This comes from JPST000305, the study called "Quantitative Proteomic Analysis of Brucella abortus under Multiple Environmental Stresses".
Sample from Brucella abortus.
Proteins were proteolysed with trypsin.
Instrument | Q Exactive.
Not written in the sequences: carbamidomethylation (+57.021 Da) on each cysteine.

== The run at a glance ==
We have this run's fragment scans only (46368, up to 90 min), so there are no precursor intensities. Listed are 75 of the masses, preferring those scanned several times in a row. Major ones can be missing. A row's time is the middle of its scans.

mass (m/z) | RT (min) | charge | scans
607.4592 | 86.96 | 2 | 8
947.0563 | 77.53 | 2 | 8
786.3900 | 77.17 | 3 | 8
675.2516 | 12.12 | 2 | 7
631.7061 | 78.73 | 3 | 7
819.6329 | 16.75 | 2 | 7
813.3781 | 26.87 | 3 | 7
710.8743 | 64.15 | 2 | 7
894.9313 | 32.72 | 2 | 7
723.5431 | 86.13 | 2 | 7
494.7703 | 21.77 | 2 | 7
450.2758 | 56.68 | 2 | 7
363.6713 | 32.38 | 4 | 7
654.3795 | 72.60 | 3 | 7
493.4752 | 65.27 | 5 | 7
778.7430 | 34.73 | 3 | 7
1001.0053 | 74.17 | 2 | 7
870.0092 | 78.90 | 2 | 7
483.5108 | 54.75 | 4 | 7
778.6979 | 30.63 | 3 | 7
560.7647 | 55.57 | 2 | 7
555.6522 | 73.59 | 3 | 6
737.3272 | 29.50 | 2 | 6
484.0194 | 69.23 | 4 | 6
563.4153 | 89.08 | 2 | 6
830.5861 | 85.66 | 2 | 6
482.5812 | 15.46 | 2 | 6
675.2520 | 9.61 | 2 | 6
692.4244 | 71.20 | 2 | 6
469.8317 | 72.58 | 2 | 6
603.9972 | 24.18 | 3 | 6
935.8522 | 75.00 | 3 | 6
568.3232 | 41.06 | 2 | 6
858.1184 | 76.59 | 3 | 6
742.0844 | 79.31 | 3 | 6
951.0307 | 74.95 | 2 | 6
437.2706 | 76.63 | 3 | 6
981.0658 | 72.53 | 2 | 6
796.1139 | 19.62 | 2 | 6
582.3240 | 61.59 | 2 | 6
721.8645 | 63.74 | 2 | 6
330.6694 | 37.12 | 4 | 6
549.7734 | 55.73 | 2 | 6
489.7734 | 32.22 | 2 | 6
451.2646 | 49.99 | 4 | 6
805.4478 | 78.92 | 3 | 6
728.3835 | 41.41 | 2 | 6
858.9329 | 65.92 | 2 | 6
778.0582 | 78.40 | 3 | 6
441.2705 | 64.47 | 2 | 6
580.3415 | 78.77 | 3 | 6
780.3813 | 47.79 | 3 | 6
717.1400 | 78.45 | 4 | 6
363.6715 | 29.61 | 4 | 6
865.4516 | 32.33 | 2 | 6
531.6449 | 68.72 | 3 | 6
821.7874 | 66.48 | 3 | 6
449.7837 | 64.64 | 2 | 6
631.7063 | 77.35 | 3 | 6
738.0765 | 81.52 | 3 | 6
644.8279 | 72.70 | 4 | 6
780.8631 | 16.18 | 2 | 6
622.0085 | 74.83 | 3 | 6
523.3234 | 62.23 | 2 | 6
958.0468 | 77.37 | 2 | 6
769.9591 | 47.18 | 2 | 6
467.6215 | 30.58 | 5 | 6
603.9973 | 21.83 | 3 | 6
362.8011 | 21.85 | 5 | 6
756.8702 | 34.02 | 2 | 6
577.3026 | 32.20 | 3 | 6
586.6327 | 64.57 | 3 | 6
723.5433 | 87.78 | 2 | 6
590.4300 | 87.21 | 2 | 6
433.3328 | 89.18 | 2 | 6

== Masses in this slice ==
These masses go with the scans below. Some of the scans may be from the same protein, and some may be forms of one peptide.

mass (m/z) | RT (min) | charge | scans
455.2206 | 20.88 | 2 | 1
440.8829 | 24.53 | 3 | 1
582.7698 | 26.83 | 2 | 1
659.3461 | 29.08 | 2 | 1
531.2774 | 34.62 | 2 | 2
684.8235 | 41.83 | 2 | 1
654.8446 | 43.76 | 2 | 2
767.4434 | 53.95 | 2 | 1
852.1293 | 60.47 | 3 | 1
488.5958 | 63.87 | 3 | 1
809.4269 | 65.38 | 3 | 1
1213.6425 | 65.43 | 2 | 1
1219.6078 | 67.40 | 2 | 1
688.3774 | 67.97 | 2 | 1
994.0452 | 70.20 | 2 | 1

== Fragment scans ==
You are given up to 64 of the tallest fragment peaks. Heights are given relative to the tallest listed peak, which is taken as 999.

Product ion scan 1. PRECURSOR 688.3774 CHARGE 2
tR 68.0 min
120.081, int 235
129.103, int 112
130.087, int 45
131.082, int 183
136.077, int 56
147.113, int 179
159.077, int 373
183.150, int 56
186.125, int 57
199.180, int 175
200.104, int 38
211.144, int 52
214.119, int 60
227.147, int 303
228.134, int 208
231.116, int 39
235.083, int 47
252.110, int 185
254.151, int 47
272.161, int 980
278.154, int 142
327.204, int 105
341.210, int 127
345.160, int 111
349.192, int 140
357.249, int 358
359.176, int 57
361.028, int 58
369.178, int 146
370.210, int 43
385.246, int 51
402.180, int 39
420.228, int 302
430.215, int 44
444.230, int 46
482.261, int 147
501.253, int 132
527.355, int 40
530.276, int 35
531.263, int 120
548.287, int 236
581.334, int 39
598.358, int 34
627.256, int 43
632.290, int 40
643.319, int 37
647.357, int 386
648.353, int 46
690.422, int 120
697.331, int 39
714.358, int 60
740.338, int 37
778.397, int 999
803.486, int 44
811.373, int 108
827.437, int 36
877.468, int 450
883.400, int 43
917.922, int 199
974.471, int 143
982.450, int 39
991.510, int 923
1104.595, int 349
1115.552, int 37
Interpretation: SALLNVMVQAAMK [99%]
From: Inositol-1-monophosphatase (BruAb1_1696, Q57BG9)
Fragment annotation:
120.081, int 235 none
129.103, int 112 y1-H2O
130.087, int 45 y1-NH3
131.082, int 183 a2
136.077, int 56 none
147.113, int 179 y1
159.077, int 373 b2
183.150, int 56 none
186.125, int 57 int NV-CO
199.180, int 175 none
200.104, int 38 int QA
211.144, int 52 none
214.119, int 60 int NV
227.147, int 303 none
228.134, int 208 int LN
231.116, int 39 int VM
235.083, int 47 none
252.110, int 185 none
254.151, int 47 b3-H2O
272.161, int 980 b3
278.154, int 142 y2
327.204, int 105 int LNV
341.210, int 127 none
345.160, int 111 int NVM
349.192, int 140 y3
357.249, int 358 none
359.176, int 57 int MVQ
361.028, int 58 none
369.178, int 146 none
370.210, int 43 int VQAA
385.246, int 51 b4
402.180, int 39 int QAAM
420.228, int 302 y4
430.215, int 44 int MVQA
444.230, int 46 int NVMV
482.261, int 147 b5-NH3
501.253, int 132 none
527.355, int 40 none
530.276, int 35 none
531.263, int 120 y5-NH3
548.287, int 236 y5
581.334, int 39 b6-NH3
598.358, int 34 b6
627.256, int 43 none
632.290, int 40 none
643.319, int 37 none
647.357, int 386 y6
648.353, int 46 none
690.422, int 120 none
697.331, int 39 none
714.358, int 60 none
740.338, int 37 none
778.397, int 999 y7
803.486, int 44 none
811.373, int 108 none
827.437, int 36 none
877.468, int 450 y8
883.400, int 43 none
917.922, int 199 none
974.471, int 143 none
982.450, int 39 none
991.510, int 923 y9
1104.595, int 349 y10
1115.552, int 37 none
Further peaks fit a co-eluting peptide: NHPDYLAANNFLYGLPLK/3 at m/z 687.36, with b2 252.110, y3 357.249, y5 527.355, b5 627.256, y6 690.422, b6 740.338, b7 811.373

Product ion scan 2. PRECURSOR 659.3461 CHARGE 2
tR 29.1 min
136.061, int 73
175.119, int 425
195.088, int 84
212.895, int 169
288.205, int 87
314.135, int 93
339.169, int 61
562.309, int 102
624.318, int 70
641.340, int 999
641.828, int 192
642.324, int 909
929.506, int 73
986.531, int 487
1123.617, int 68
Interpretation: GHHGHYLVELR [99%]
From: Inositol-1-monophosphatase (BruAb1_1696, Q57BG9)
Fragment annotation:
136.061, int 73 none
175.119, int 425 y1
195.088, int 84 b2
212.895, int 169 none
288.205, int 87 y2
314.135, int 93 b3-H2O
339.169, int 61 none
562.309, int 102 y9++
624.318, int 70 none
641.340, int 999 none
641.828, int 192 none
642.324, int 909 none
929.506, int 73 y7
986.531, int 487 y8
1123.617, int 68 y9

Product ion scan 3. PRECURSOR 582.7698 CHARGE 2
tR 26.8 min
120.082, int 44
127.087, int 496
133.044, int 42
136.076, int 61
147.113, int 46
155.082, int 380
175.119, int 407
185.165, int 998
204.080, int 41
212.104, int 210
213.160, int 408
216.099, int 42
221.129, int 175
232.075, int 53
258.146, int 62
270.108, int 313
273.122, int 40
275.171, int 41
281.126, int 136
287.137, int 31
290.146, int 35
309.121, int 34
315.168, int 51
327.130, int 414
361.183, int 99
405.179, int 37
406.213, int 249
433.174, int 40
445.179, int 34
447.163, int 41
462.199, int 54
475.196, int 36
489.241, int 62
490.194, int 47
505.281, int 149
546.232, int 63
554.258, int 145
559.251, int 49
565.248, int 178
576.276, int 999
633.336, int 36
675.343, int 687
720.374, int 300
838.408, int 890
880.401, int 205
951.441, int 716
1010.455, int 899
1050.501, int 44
Interpretation: GPGDYVSQADR [99%]
From: Inositol-1-monophosphatase (BruAb1_1696, Q57BG9)
Fragment annotation:
120.082, int 44 none
127.087, int 496 a2
133.044, int 42 none
136.076, int 61 immonium Y
147.113, int 46 none
155.082, int 380 b2
175.119, int 407 y1
185.165, int 998 none
204.080, int 41 none
212.104, int 210 b3
213.160, int 408 none
216.099, int 42 int SQ
221.129, int 175 none
232.075, int 53 none
258.146, int 62 none
270.108, int 313 int PGD
273.122, int 40 y2-NH3
275.171, int 41 none
281.126, int 136 none
287.137, int 31 int SQA
290.146, int 35 y2
309.121, int 34 b4-H2O
315.168, int 51 int VSQ
327.130, int 414 b4
361.183, int 99 y3
405.179, int 37 none
406.213, int 249 none
433.174, int 40 int PGDY
445.179, int 34 none
447.163, int 41 none
462.199, int 54 a5
475.196, int 36 none
489.241, int 62 y4
490.194, int 47 b5
505.281, int 149 none
546.232, int 63 none
554.258, int 145 y10++
559.251, int 49 y5-NH3
565.248, int 178 none
576.276, int 999 y5
633.336, int 36 none
675.343, int 687 y6
720.374, int 300 none
838.408, int 890 y7
880.401, int 205 none
951.441, int 716 none
1010.455, int 899 y9
1050.501, int 44 none

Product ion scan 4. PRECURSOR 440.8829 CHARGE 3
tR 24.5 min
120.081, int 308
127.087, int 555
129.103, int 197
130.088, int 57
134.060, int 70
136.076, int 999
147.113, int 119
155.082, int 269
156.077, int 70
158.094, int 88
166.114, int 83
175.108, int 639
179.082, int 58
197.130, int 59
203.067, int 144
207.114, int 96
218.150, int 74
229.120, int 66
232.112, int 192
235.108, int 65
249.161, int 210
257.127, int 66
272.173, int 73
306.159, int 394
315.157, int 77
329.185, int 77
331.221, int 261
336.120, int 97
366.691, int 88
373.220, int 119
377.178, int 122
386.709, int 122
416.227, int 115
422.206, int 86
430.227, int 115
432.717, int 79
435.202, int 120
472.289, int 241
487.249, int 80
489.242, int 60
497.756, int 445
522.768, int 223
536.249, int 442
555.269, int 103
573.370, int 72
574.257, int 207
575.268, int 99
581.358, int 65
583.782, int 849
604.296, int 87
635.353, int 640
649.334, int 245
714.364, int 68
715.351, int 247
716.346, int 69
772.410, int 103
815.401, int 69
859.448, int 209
Interpretation: GPGDYVSQADRR [99%]
From: Inositol-1-monophosphatase (BruAb1_1696, Q57BG9)
Fragment annotation:
120.081, int 308 none
127.087, int 555 a2
129.103, int 197 none
130.088, int 57 none
134.060, int 70 none
136.076, int 999 immonium Y
147.113, int 119 none
155.082, int 269 b2
156.077, int 70 none
158.094, int 88 y1-NH3
166.114, int 83 y2++
175.108, int 639 none
179.082, int 58 none
197.130, int 59 none
203.067, int 144 none
207.114, int 96 none
218.150, int 74 none
229.120, int 66 none
232.112, int 192 none
235.108, int 65 none
249.161, int 210 none
257.127, int 66 none
272.173, int 73 none
306.159, int 394 none
315.157, int 77 none
329.185, int 77 none
331.221, int 261 y2
336.120, int 97 int GDY
366.691, int 88 y6++
373.220, int 119 none
377.178, int 122 none
386.709, int 122 none
416.227, int 115 y7++
422.206, int 86 none
430.227, int 115 none
432.717, int 79 none
435.202, int 120 parent-NH3+++
472.289, int 241 none
487.249, int 80 none
489.242, int 60 y8-NH3++
497.756, int 445 y8++
522.768, int 223 none
536.249, int 442 none
555.269, int 103 y9++
573.370, int 72 none
574.257, int 207 none
575.268, int 99 y10-NH3++
581.358, int 65 none
583.782, int 849 y10++
604.296, int 87 none
635.353, int 640 none
649.334, int 245 none
714.364, int 68 y6-H2O
715.351, int 247 y6-NH3
716.346, int 69 none
772.410, int 103 none
815.401, int 69 none
859.448, int 209 none

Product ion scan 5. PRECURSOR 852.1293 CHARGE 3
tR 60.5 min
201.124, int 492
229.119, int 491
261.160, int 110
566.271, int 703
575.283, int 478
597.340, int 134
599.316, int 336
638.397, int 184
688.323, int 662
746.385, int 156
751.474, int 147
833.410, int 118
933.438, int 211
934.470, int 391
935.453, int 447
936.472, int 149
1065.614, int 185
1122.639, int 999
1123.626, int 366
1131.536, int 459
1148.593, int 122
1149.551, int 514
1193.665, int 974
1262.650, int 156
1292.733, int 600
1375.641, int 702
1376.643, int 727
Interpretation: KGGQDIFSTQSIVAGNEAIHGALLK [90%]
From: Inositol-1-monophosphatase (BruAb1_1696, Q57BG9)
Fragment annotation:
201.124, int 492 int SI
229.119, int 491 int DI
261.160, int 110 int IF
566.271, int 703 b11-H2O++
575.283, int 478 b11++
597.340, int 134 y12++
599.316, int 336 b6
638.397, int 184 y6
688.323, int 662 none
746.385, int 156 b7
751.474, int 147 y7
833.410, int 118 b8
933.438, int 211 none
934.470, int 391 b9
935.453, int 447 none
936.472, int 149 none
1065.614, int 185 y10
1122.639, int 999 y11
1123.626, int 366 none
1131.536, int 459 b11-H2O
1148.593, int 122 none
1149.551, int 514 b11
1193.665, int 974 y12
1262.650, int 156 b12
1292.733, int 600 y13
1375.641, int 702 none
1376.643, int 727 none

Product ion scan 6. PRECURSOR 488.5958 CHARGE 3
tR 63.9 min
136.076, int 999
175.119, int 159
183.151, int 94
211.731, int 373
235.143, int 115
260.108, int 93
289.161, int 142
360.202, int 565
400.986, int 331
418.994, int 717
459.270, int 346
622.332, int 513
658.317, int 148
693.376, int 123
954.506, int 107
Interpretation: MGAVALDLAYVAGGR [99%]
From: Inositol-1-monophosphatase (BruAb1_1696, Q57BG9)
Fragment annotation:
136.076, int 999 immonium Y
175.119, int 159 y1
183.151, int 94 none
211.731, int 373 none
235.143, int 115 none
260.108, int 93 b3
289.161, int 142 y3
360.202, int 565 y4
400.986, int 331 none
418.994, int 717 none
459.270, int 346 y5
622.332, int 513 y6
658.317, int 148 b7
693.376, int 123 y7
954.506, int 107 none

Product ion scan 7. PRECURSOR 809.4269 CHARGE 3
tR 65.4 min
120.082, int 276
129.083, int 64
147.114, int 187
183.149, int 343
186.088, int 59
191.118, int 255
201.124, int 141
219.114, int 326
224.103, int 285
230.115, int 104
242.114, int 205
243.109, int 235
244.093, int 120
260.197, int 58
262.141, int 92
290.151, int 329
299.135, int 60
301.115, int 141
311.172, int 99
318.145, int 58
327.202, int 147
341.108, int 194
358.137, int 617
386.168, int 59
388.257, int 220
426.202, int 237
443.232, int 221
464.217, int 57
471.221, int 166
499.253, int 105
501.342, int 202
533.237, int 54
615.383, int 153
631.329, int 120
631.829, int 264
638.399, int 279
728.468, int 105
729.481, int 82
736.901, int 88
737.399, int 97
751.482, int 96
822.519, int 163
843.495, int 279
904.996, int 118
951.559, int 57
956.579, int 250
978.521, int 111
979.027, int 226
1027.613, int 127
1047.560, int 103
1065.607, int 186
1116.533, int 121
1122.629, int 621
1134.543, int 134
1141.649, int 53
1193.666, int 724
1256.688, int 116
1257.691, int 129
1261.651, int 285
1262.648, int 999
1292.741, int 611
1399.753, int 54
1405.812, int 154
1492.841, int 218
Against scan 5, this peptide measures about 128.11 Da lighter. Recurring here: scan 5's y6, y7, y10, y11, y12 and y13. Shifted by that mass: that scan's b12 to 1134.543 (b11 here).
Interpretation: GGQDIFSTQSIVAGNEAIHGALLK [99%]
From: Inositol-1-monophosphatase (BruAb1_1696, Q57BG9)
Fragment annotation:
120.082, int 276 immonium F
129.083, int 64 none
147.114, int 187 y1
183.149, int 343 none
186.088, int 59 int GQ
191.118, int 255 none
201.124, int 141 int SI
219.114, int 326 none
224.103, int 285 none
230.115, int 104 int TQ
242.114, int 205 none
243.109, int 235 b3
244.093, int 120 int QD
260.197, int 58 y2
262.141, int 92 none
290.151, int 329 none
299.135, int 60 none
301.115, int 141 int GQD
311.172, int 99 none
318.145, int 58 none
327.202, int 147 none
341.108, int 194 b4-NH3
358.137, int 617 b4
386.168, int 59 none
388.257, int 220 none
426.202, int 237 none
443.232, int 221 none
464.217, int 57 int FSTQ
471.221, int 166 b5
499.253, int 105 none
501.342, int 202 y5
533.237, int 54 none
615.383, int 153 none
631.329, int 120 none
631.829, int 264 none
638.399, int 279 y6
728.468, int 105 none
729.481, int 82 none
736.901, int 88 none
737.399, int 97 none
751.482, int 96 y7
822.519, int 163 y8
843.495, int 279 none
904.996, int 118 y18++
951.559, int 57 y9
956.579, int 250 none
978.521, int 111 y19++
979.027, int 226 y19++ isotope
1027.613, int 127 none
1047.560, int 103 none
1065.607, int 186 y10
1116.533, int 121 b11-H2O
1122.629, int 621 y11
1134.543, int 134 b11
1141.649, int 53 none
1193.666, int 724 y12
1256.688, int 116 none
1257.691, int 129 none
1261.651, int 285 none
1262.648, int 999 none
1292.741, int 611 y13
1399.753, int 54 none
1405.812, int 154 y14
1492.841, int 218 y15

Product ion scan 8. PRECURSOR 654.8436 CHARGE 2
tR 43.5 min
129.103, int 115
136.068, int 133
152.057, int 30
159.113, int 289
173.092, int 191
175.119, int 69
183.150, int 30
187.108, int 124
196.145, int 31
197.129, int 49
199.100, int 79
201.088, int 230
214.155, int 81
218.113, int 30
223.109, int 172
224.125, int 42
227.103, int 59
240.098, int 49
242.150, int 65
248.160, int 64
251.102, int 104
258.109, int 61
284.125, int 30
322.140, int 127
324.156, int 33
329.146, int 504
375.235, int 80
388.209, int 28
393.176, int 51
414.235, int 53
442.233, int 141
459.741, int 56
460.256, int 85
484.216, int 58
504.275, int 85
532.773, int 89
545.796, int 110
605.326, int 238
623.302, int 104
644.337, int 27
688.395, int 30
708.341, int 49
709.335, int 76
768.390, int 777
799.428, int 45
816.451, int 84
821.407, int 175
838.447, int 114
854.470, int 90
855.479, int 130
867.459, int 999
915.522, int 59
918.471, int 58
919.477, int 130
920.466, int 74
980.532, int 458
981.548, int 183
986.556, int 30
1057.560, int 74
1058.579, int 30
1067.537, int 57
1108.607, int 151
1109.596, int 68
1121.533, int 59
Interpretation: AEQIVYTELSR [99%]
From: Inositol-1-monophosphatase (BruAb1_1696, Q57BG9)
Fragment annotation:
129.103, int 115 none
136.068, int 133 none
152.057, int 30 none
159.113, int 289 none
173.092, int 191 a2
175.119, int 69 y1
183.150, int 30 none
187.108, int 124 none
196.145, int 31 none
197.129, int 49 none
199.100, int 79 none
201.088, int 230 b2
214.155, int 81 int QI-CO
218.113, int 30 none
223.109, int 172 none
224.125, int 42 none
227.103, int 59 none
240.098, int 49 int EQ-H2O
242.150, int 65 int QI
248.160, int 64 none
251.102, int 104 none
258.109, int 61 int EQ
284.125, int 30 none
322.140, int 127 none
324.156, int 33 none
329.146, int 504 b3
375.235, int 80 y3
388.209, int 28 none
393.176, int 51 none
414.235, int 53 a4
442.233, int 141 b4
459.741, int 56 none
460.256, int 85 none
484.216, int 58 none
504.275, int 85 y4
532.773, int 89 none
545.796, int 110 y9-H2O++
605.326, int 238 y5
623.302, int 104 none
644.337, int 27 none
688.395, int 30 none
708.341, int 49 none
709.335, int 76 none
768.390, int 777 y6
799.428, int 45 none
816.451, int 84 none
821.407, int 175 none
838.447, int 114 none
854.470, int 90 none
855.479, int 130 none
867.459, int 999 y7
915.522, int 59 none
918.471, int 58 none
919.477, int 130 none
920.466, int 74 none
980.532, int 458 y8
981.548, int 183 none
986.556, int 30 none
1057.560, int 74 none
1058.579, int 30 none
1067.537, int 57 none
1108.607, int 151 y9
1109.596, int 68 none
1121.533, int 59 none

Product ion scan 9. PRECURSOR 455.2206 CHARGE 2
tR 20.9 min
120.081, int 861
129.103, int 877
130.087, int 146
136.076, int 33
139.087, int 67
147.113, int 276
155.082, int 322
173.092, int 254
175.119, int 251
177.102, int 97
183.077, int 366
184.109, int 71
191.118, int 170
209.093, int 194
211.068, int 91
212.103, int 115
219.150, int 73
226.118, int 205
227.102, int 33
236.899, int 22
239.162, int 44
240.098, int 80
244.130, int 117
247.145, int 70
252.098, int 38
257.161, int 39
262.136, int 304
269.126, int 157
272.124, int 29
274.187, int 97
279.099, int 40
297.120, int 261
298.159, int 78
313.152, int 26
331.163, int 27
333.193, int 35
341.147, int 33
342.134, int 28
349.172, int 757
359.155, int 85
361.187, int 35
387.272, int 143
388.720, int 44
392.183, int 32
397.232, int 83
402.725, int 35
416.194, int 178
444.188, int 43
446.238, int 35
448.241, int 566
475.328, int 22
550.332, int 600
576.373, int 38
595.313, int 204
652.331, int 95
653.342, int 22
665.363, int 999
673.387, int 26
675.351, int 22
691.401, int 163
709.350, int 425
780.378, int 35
Interpretation: EAGGFVSDK [99%]
From: Inositol-1-monophosphatase (BruAb1_1696, Q57BG9)
Fragment annotation:
120.081, int 861 immonium F
129.103, int 877 y1-H2O
130.087, int 146 y1-NH3
136.076, int 33 none
139.087, int 67 none
147.113, int 276 y1
155.082, int 322 none
173.092, int 254 a2
175.119, int 251 none
177.102, int 97 none
183.077, int 366 b2-H2O
184.109, int 71 none
191.118, int 170 none
209.093, int 194 none
211.068, int 91 none
212.103, int 115 none
219.150, int 73 int FV-CO
226.118, int 205 none
227.102, int 33 none
236.899, int 22 none
239.162, int 44 none
240.098, int 80 b3-H2O
244.130, int 117 y2-H2O
247.145, int 70 int FV
252.098, int 38 none
257.161, int 39 none
262.136, int 304 none
269.126, int 157 none
272.124, int 29 none
274.187, int 97 none
279.099, int 40 none
297.120, int 261 b4-H2O
298.159, int 78 y5++
313.152, int 26 none
331.163, int 27 y3-H2O
333.193, int 35 none
341.147, int 33 none
342.134, int 28 none
349.172, int 757 y3
359.155, int 85 none
361.187, int 35 int GGFV
387.272, int 143 none
388.720, int 44 none
392.183, int 32 none
397.232, int 83 none
402.725, int 35 none
416.194, int 178 none
444.188, int 43 b5-H2O
446.238, int 35 none
448.241, int 566 y4
475.328, int 22 none
550.332, int 600 none
576.373, int 38 none
595.313, int 204 y5
652.331, int 95 y6
653.342, int 22 none
665.363, int 999 none
673.387, int 26 none
675.351, int 22 none
691.401, int 163 none
709.350, int 425 y7
780.378, int 35 none
Further peaks fit a co-eluting peptide: DKDYIVR/2 at m/z 454.75, with y1 175.119, y2 274.187, b3 359.155, y3 387.272, y4 550.332, y5 665.363

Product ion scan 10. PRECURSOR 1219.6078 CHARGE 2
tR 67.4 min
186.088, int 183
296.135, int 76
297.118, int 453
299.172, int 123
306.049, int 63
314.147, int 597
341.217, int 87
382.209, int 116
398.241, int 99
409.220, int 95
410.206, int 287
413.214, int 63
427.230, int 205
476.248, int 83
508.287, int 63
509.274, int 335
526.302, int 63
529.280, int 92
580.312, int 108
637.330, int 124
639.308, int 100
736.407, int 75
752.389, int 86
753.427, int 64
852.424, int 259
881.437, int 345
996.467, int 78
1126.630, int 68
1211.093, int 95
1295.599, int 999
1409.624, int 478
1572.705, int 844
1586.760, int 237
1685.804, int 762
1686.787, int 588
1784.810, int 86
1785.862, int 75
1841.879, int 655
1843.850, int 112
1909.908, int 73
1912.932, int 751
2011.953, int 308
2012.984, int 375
Interpretation: QGQIVAGVIYNPAMDELYTAER [99%]
From: Inositol-1-monophosphatase (BruAb1_1696, Q57BG9)
Fragment annotation:
186.088, int 183 b2
296.135, int 76 b3-H2O
297.118, int 453 b3-NH3
299.172, int 123 int GQI
306.049, int 63 none
314.147, int 597 b3
341.217, int 87 int QIV
382.209, int 116 none
398.241, int 99 int GQIV
409.220, int 95 b4-H2O
410.206, int 287 b4-NH3
413.214, int 63 none
427.230, int 205 b4
476.248, int 83 y4
508.287, int 63 b5-H2O
509.274, int 335 b5-NH3
526.302, int 63 b5
529.280, int 92 none
580.312, int 108 b6-NH3
637.330, int 124 b7-NH3
639.308, int 100 y5
736.407, int 75 b8-NH3
752.389, int 86 y6
753.427, int 64 b8
852.424, int 259 none
881.437, int 345 y7
996.467, int 78 y8
1126.630, int 68 none
1211.093, int 95 parent-NH3++
1295.599, int 999 y11
1409.624, int 478 y12
1572.705, int 844 y13
1586.760, int 237 none
1685.804, int 762 y14
1686.787, int 588 none
1784.810, int 86 none
1785.862, int 75 none
1841.879, int 655 y16
1843.850, int 112 none
1909.908, int 73 none
1912.932, int 751 y17
2011.953, int 308 y18
2012.984, int 375 none

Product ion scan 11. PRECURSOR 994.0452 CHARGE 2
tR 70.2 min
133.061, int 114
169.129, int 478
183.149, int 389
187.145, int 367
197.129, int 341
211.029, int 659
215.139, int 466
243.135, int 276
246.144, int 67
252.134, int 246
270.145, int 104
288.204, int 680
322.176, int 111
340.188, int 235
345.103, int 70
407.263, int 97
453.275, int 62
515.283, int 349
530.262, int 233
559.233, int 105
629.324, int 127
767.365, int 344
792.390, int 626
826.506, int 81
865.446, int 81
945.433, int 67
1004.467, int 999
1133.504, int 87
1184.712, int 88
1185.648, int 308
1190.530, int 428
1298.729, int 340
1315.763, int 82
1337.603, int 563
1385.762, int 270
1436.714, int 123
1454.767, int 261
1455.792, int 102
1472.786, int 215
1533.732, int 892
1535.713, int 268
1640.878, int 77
Interpretation: none found
Seems to contain ions of: ELPLPVFGEPDYPEDIR/2 at m/z 993.50, with b2 243.135, y2 288.204, b3 340.188, y5 629.324, y6 792.390, y8 1004.467, y9 1133.504, y10 1190.530, y11 1337.603, y13 1533.732

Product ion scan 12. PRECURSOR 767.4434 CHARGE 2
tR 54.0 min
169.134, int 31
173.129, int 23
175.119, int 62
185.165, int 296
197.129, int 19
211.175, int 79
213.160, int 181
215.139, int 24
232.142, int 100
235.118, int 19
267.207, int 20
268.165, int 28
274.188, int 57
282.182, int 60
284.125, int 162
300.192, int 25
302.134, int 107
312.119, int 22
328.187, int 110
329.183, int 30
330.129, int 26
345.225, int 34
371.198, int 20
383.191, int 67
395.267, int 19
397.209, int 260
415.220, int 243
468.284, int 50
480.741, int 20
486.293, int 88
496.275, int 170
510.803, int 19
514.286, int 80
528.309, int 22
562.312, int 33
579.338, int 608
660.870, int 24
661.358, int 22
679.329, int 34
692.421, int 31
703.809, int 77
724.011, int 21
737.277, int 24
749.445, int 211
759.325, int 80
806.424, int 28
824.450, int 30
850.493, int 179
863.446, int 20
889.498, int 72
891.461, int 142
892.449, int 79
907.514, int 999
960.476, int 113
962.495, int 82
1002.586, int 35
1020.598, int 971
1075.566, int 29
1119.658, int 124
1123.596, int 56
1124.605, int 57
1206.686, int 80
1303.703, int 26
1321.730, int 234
Interpretation: LVDSVIGTGIPHLGR [99%]
From: Inositol-1-monophosphatase (BruAb1_1696, Q57BG9)
Fragment annotation:
169.134, int 31 none
173.129, int 23 none
175.119, int 62 y1
185.165, int 296 a2
197.129, int 19 none
211.175, int 79 none
213.160, int 181 b2
215.139, int 24 none
232.142, int 100 y2
235.118, int 19 int PH
267.207, int 20 none
268.165, int 28 int GIP
274.188, int 57 none
282.182, int 60 none
284.125, int 162 int VDS-H2O
300.192, int 25 a3
302.134, int 107 int VDS
312.119, int 22 none
328.187, int 110 b3
329.183, int 30 int IGTG
330.129, int 26 none
345.225, int 34 y3
371.198, int 20 none
383.191, int 67 none
395.267, int 19 none
397.209, int 260 b4-H2O
415.220, int 243 b4
468.284, int 50 none
480.741, int 20 none
486.293, int 88 a5
496.275, int 170 b5-H2O
510.803, int 19 y10++
514.286, int 80 b5
528.309, int 22 none
562.312, int 33 y5-NH3
579.338, int 608 y5
660.870, int 24 none
661.358, int 22 none
679.329, int 34 none
692.421, int 31 y6
703.809, int 77 none
724.011, int 21 none
737.277, int 24 none
749.445, int 211 y7
759.325, int 80 none
806.424, int 28 none
824.450, int 30 b9-H2O
850.493, int 179 y8
863.446, int 20 none
889.498, int 72 y9-H2O
891.461, int 142 none
892.449, int 79 none
907.514, int 999 y9
960.476, int 113 none
962.495, int 82 none
1002.586, int 35 y10-H2O
1020.598, int 971 y10
1075.566, int 29 none
1119.658, int 124 y11
1123.596, int 56 none
1124.605, int 57 none
1206.686, int 80 none
1303.703, int 26 none
1321.730, int 234 y13

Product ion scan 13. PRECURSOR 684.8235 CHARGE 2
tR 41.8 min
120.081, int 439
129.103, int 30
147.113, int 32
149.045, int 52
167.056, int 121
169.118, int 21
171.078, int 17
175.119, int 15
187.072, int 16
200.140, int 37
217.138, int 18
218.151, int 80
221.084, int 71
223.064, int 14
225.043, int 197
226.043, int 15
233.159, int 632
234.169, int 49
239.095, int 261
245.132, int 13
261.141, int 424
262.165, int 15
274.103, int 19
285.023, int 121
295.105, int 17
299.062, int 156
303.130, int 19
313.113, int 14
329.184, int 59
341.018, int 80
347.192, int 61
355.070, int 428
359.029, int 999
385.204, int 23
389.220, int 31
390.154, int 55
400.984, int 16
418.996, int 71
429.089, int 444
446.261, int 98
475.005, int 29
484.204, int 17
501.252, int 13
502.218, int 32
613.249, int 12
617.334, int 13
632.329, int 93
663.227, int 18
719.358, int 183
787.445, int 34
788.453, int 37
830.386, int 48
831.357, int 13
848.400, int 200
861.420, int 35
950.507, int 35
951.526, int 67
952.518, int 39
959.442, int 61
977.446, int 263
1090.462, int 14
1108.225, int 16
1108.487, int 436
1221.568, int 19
Interpretation: FLMEESGEVEAK [99%]
From: Inositol-1-monophosphatase (BruAb1_1696, Q57BG9)
Fragment annotation:
120.081, int 439 immonium F
129.103, int 30 y1-H2O
147.113, int 32 y1
149.045, int 52 none
167.056, int 121 none
169.118, int 21 none
171.078, int 17 none
175.119, int 15 none
187.072, int 16 none
200.140, int 37 y2-H2O
217.138, int 18 none
218.151, int 80 y2
221.084, int 71 none
223.064, int 14 none
225.043, int 197 none
226.043, int 15 none
233.159, int 632 none
234.169, int 49 none
239.095, int 261 none
245.132, int 13 none
261.141, int 424 none
262.165, int 15 none
274.103, int 19 int ESG
285.023, int 121 none
295.105, int 17 none
299.062, int 156 none
303.130, int 19 none
313.113, int 14 none
329.184, int 59 y3-H2O
341.018, int 80 none
347.192, int 61 y3
355.070, int 428 none
359.029, int 999 none
385.204, int 23 none
389.220, int 31 none
390.154, int 55 none
400.984, int 16 none
418.996, int 71 none
429.089, int 444 none
446.261, int 98 y4
475.005, int 29 none
484.204, int 17 none
501.252, int 13 none
502.218, int 32 none
613.249, int 12 none
617.334, int 13 none
632.329, int 93 y6
663.227, int 18 none
719.358, int 183 y7
787.445, int 34 none
788.453, int 37 none
830.386, int 48 y8-H2O
831.357, int 13 none
848.400, int 200 y8
861.420, int 35 none
950.507, int 35 none
951.526, int 67 none
952.518, int 39 none
959.442, int 61 y9-H2O
977.446, int 263 y9
1090.462, int 14 none
1108.225, int 16 none
1108.487, int 436 y10
1221.568, int 19 y11

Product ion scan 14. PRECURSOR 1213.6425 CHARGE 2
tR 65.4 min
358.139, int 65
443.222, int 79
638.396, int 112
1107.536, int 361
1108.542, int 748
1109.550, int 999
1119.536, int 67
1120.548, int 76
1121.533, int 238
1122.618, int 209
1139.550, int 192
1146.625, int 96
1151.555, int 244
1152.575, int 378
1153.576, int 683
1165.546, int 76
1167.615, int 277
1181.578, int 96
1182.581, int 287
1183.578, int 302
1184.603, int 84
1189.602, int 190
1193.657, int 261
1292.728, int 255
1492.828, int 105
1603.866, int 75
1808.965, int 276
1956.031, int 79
Same neutral mass as scan 7, in a different charge state and at about the same time. Recurring here: that scan's b4, y6, y11, y12, y13 and y15.
Interpretation: GGQDIFSTQSIVAGNEAIHGALLK [90%]
From: Inositol-1-monophosphatase (BruAb1_1696, Q57BG9)
Fragment annotation:
358.139, int 65 b4
443.222, int 79 none
638.396, int 112 y6
1107.536, int 361 none
1108.542, int 748 none
1109.550, int 999 none
1119.536, int 67 none
1120.548, int 76 none
1121.533, int 238 none
1122.618, int 209 y11
1139.550, int 192 none
1146.625, int 96 none
1151.555, int 244 none
1152.575, int 378 none
1153.576, int 683 none
1165.546, int 76 none
1167.615, int 277 none
1181.578, int 96 none
1182.581, int 287 none
1183.578, int 302 none
1184.603, int 84 none
1189.602, int 190 none
1193.657, int 261 y12
1292.728, int 255 y13
1492.828, int 105 y15
1603.866, int 75 y16-NH3
1808.965, int 276 y18
1956.031, int 79 y19

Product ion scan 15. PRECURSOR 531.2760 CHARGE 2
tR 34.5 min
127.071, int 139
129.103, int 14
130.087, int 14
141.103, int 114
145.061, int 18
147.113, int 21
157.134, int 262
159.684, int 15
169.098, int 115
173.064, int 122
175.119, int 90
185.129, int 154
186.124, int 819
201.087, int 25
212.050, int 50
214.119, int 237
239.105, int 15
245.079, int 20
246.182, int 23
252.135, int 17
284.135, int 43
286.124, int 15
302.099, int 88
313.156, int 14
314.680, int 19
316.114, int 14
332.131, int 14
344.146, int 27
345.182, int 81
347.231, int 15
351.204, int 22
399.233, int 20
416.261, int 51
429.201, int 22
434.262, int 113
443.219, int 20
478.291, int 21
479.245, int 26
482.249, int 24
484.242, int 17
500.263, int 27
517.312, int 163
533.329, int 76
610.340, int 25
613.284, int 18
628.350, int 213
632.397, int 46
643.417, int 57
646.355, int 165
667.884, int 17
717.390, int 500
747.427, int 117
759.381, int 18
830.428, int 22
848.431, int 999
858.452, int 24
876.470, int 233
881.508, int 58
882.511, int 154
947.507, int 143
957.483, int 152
Interpretation: NVMAETAGIR [99%]
From: Inositol-1-monophosphatase (BruAb1_1696, Q57BG9)
Fragment annotation:
127.071, int 139 none
129.103, int 14 none
130.087, int 14 none
141.103, int 114 none
145.061, int 18 none
147.113, int 21 none
157.134, int 262 none
159.684, int 15 none
169.098, int 115 none
173.064, int 122 none
175.119, int 90 y1
185.129, int 154 none
186.124, int 819 a2
201.087, int 25 int AE
212.050, int 50 none
214.119, int 237 b2
239.105, int 15 none
245.079, int 20 none
246.182, int 23 none
252.135, int 17 none
284.135, int 43 none
286.124, int 15 none
302.099, int 88 none
313.156, int 14 none
314.680, int 19 none
316.114, int 14 none
332.131, int 14 int MAE
344.146, int 27 none
345.182, int 81 none
347.231, int 15 none
351.204, int 22 none
399.233, int 20 y4-NH3
416.261, int 51 y4
429.201, int 22 none
434.262, int 113 none
443.219, int 20 none
478.291, int 21 none
479.245, int 26 none
482.249, int 24 none
484.242, int 17 none
500.263, int 27 none
517.312, int 163 y5
533.329, int 76 none
610.340, int 25 none
613.284, int 18 none
628.350, int 213 y6-H2O
632.397, int 46 none
643.417, int 57 none
646.355, int 165 y6
667.884, int 17 none
717.390, int 500 y7
747.427, int 117 none
759.381, int 18 none
830.428, int 22 y8-H2O
848.431, int 999 y8
858.452, int 24 none
876.470, int 233 none
881.508, int 58 none
882.511, int 154 none
947.507, int 143 y9
957.483, int 152 none
Further peaks fit a co-eluting peptide: LAEDVVSTVK/2 at m/z 530.80, with y1 147.113, b2 185.129, y2 246.182, y3 347.231, b4 429.201, y4 434.262, y5 533.329, y6 632.397, y7 747.427, y8 876.470

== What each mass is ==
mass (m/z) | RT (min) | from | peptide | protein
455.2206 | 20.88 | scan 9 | EAGGFVSDK | Inositol-1-monophosphatase (Q57BG9)
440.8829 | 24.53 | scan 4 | GPGDYVSQADRR | Inositol-1-monophosphatase (Q57BG9)
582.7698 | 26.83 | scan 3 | GPGDYVSQADR | Inositol-1-monophosphatase (Q57BG9)
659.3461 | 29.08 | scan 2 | GHHGHYLVELR | Inositol-1-monophosphatase (Q57BG9)
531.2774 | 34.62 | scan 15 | NVMAETAGIR | Inositol-1-monophosphatase (Q57BG9)
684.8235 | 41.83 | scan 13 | FLMEESGEVEAK | Inositol-1-monophosphatase (Q57BG9)
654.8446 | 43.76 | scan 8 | AEQIVYTELSR | Inositol-1-monophosphatase (Q57BG9)
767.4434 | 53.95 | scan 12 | LVDSVIGTGIPHLGR | Inositol-1-monophosphatase (Q57BG9)
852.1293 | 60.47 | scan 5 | KGGQDIFSTQSIVAGNEAIHGALLK | Inositol-1-monophosphatase (Q57BG9)
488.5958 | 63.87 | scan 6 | MGAVALDLAYVAGGR | Inositol-1-monophosphatase (Q57BG9)
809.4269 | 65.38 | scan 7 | GGQDIFSTQSIVAGNEAIHGALLK | Inositol-1-monophosphatase (Q57BG9)
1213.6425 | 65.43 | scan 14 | GGQDIFSTQSIVAGNEAIHGALLK | Inositol-1-monophosphatase (Q57BG9)
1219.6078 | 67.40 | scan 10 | QGQIVAGVIYNPAMDELYTAER | Inositol-1-monophosphatase (Q57BG9)
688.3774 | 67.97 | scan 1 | SALLNVMVQAAMK | Inositol-1-monophosphatase (Q57BG9)
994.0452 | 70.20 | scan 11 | unknown | -

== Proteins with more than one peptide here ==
- Scans 1, 2, 3, 4, 5, 6, 7, 8, 9, 10, 12, 13, 14 and 15: 13 peptides of Inositol-1-monophosphatase (BruAb1_1696, Q57BG9). These scans cover residues 4-16, 37-59, 66-77, 110-131, 150-185, 187-201 and 224-257 of its 263 residues.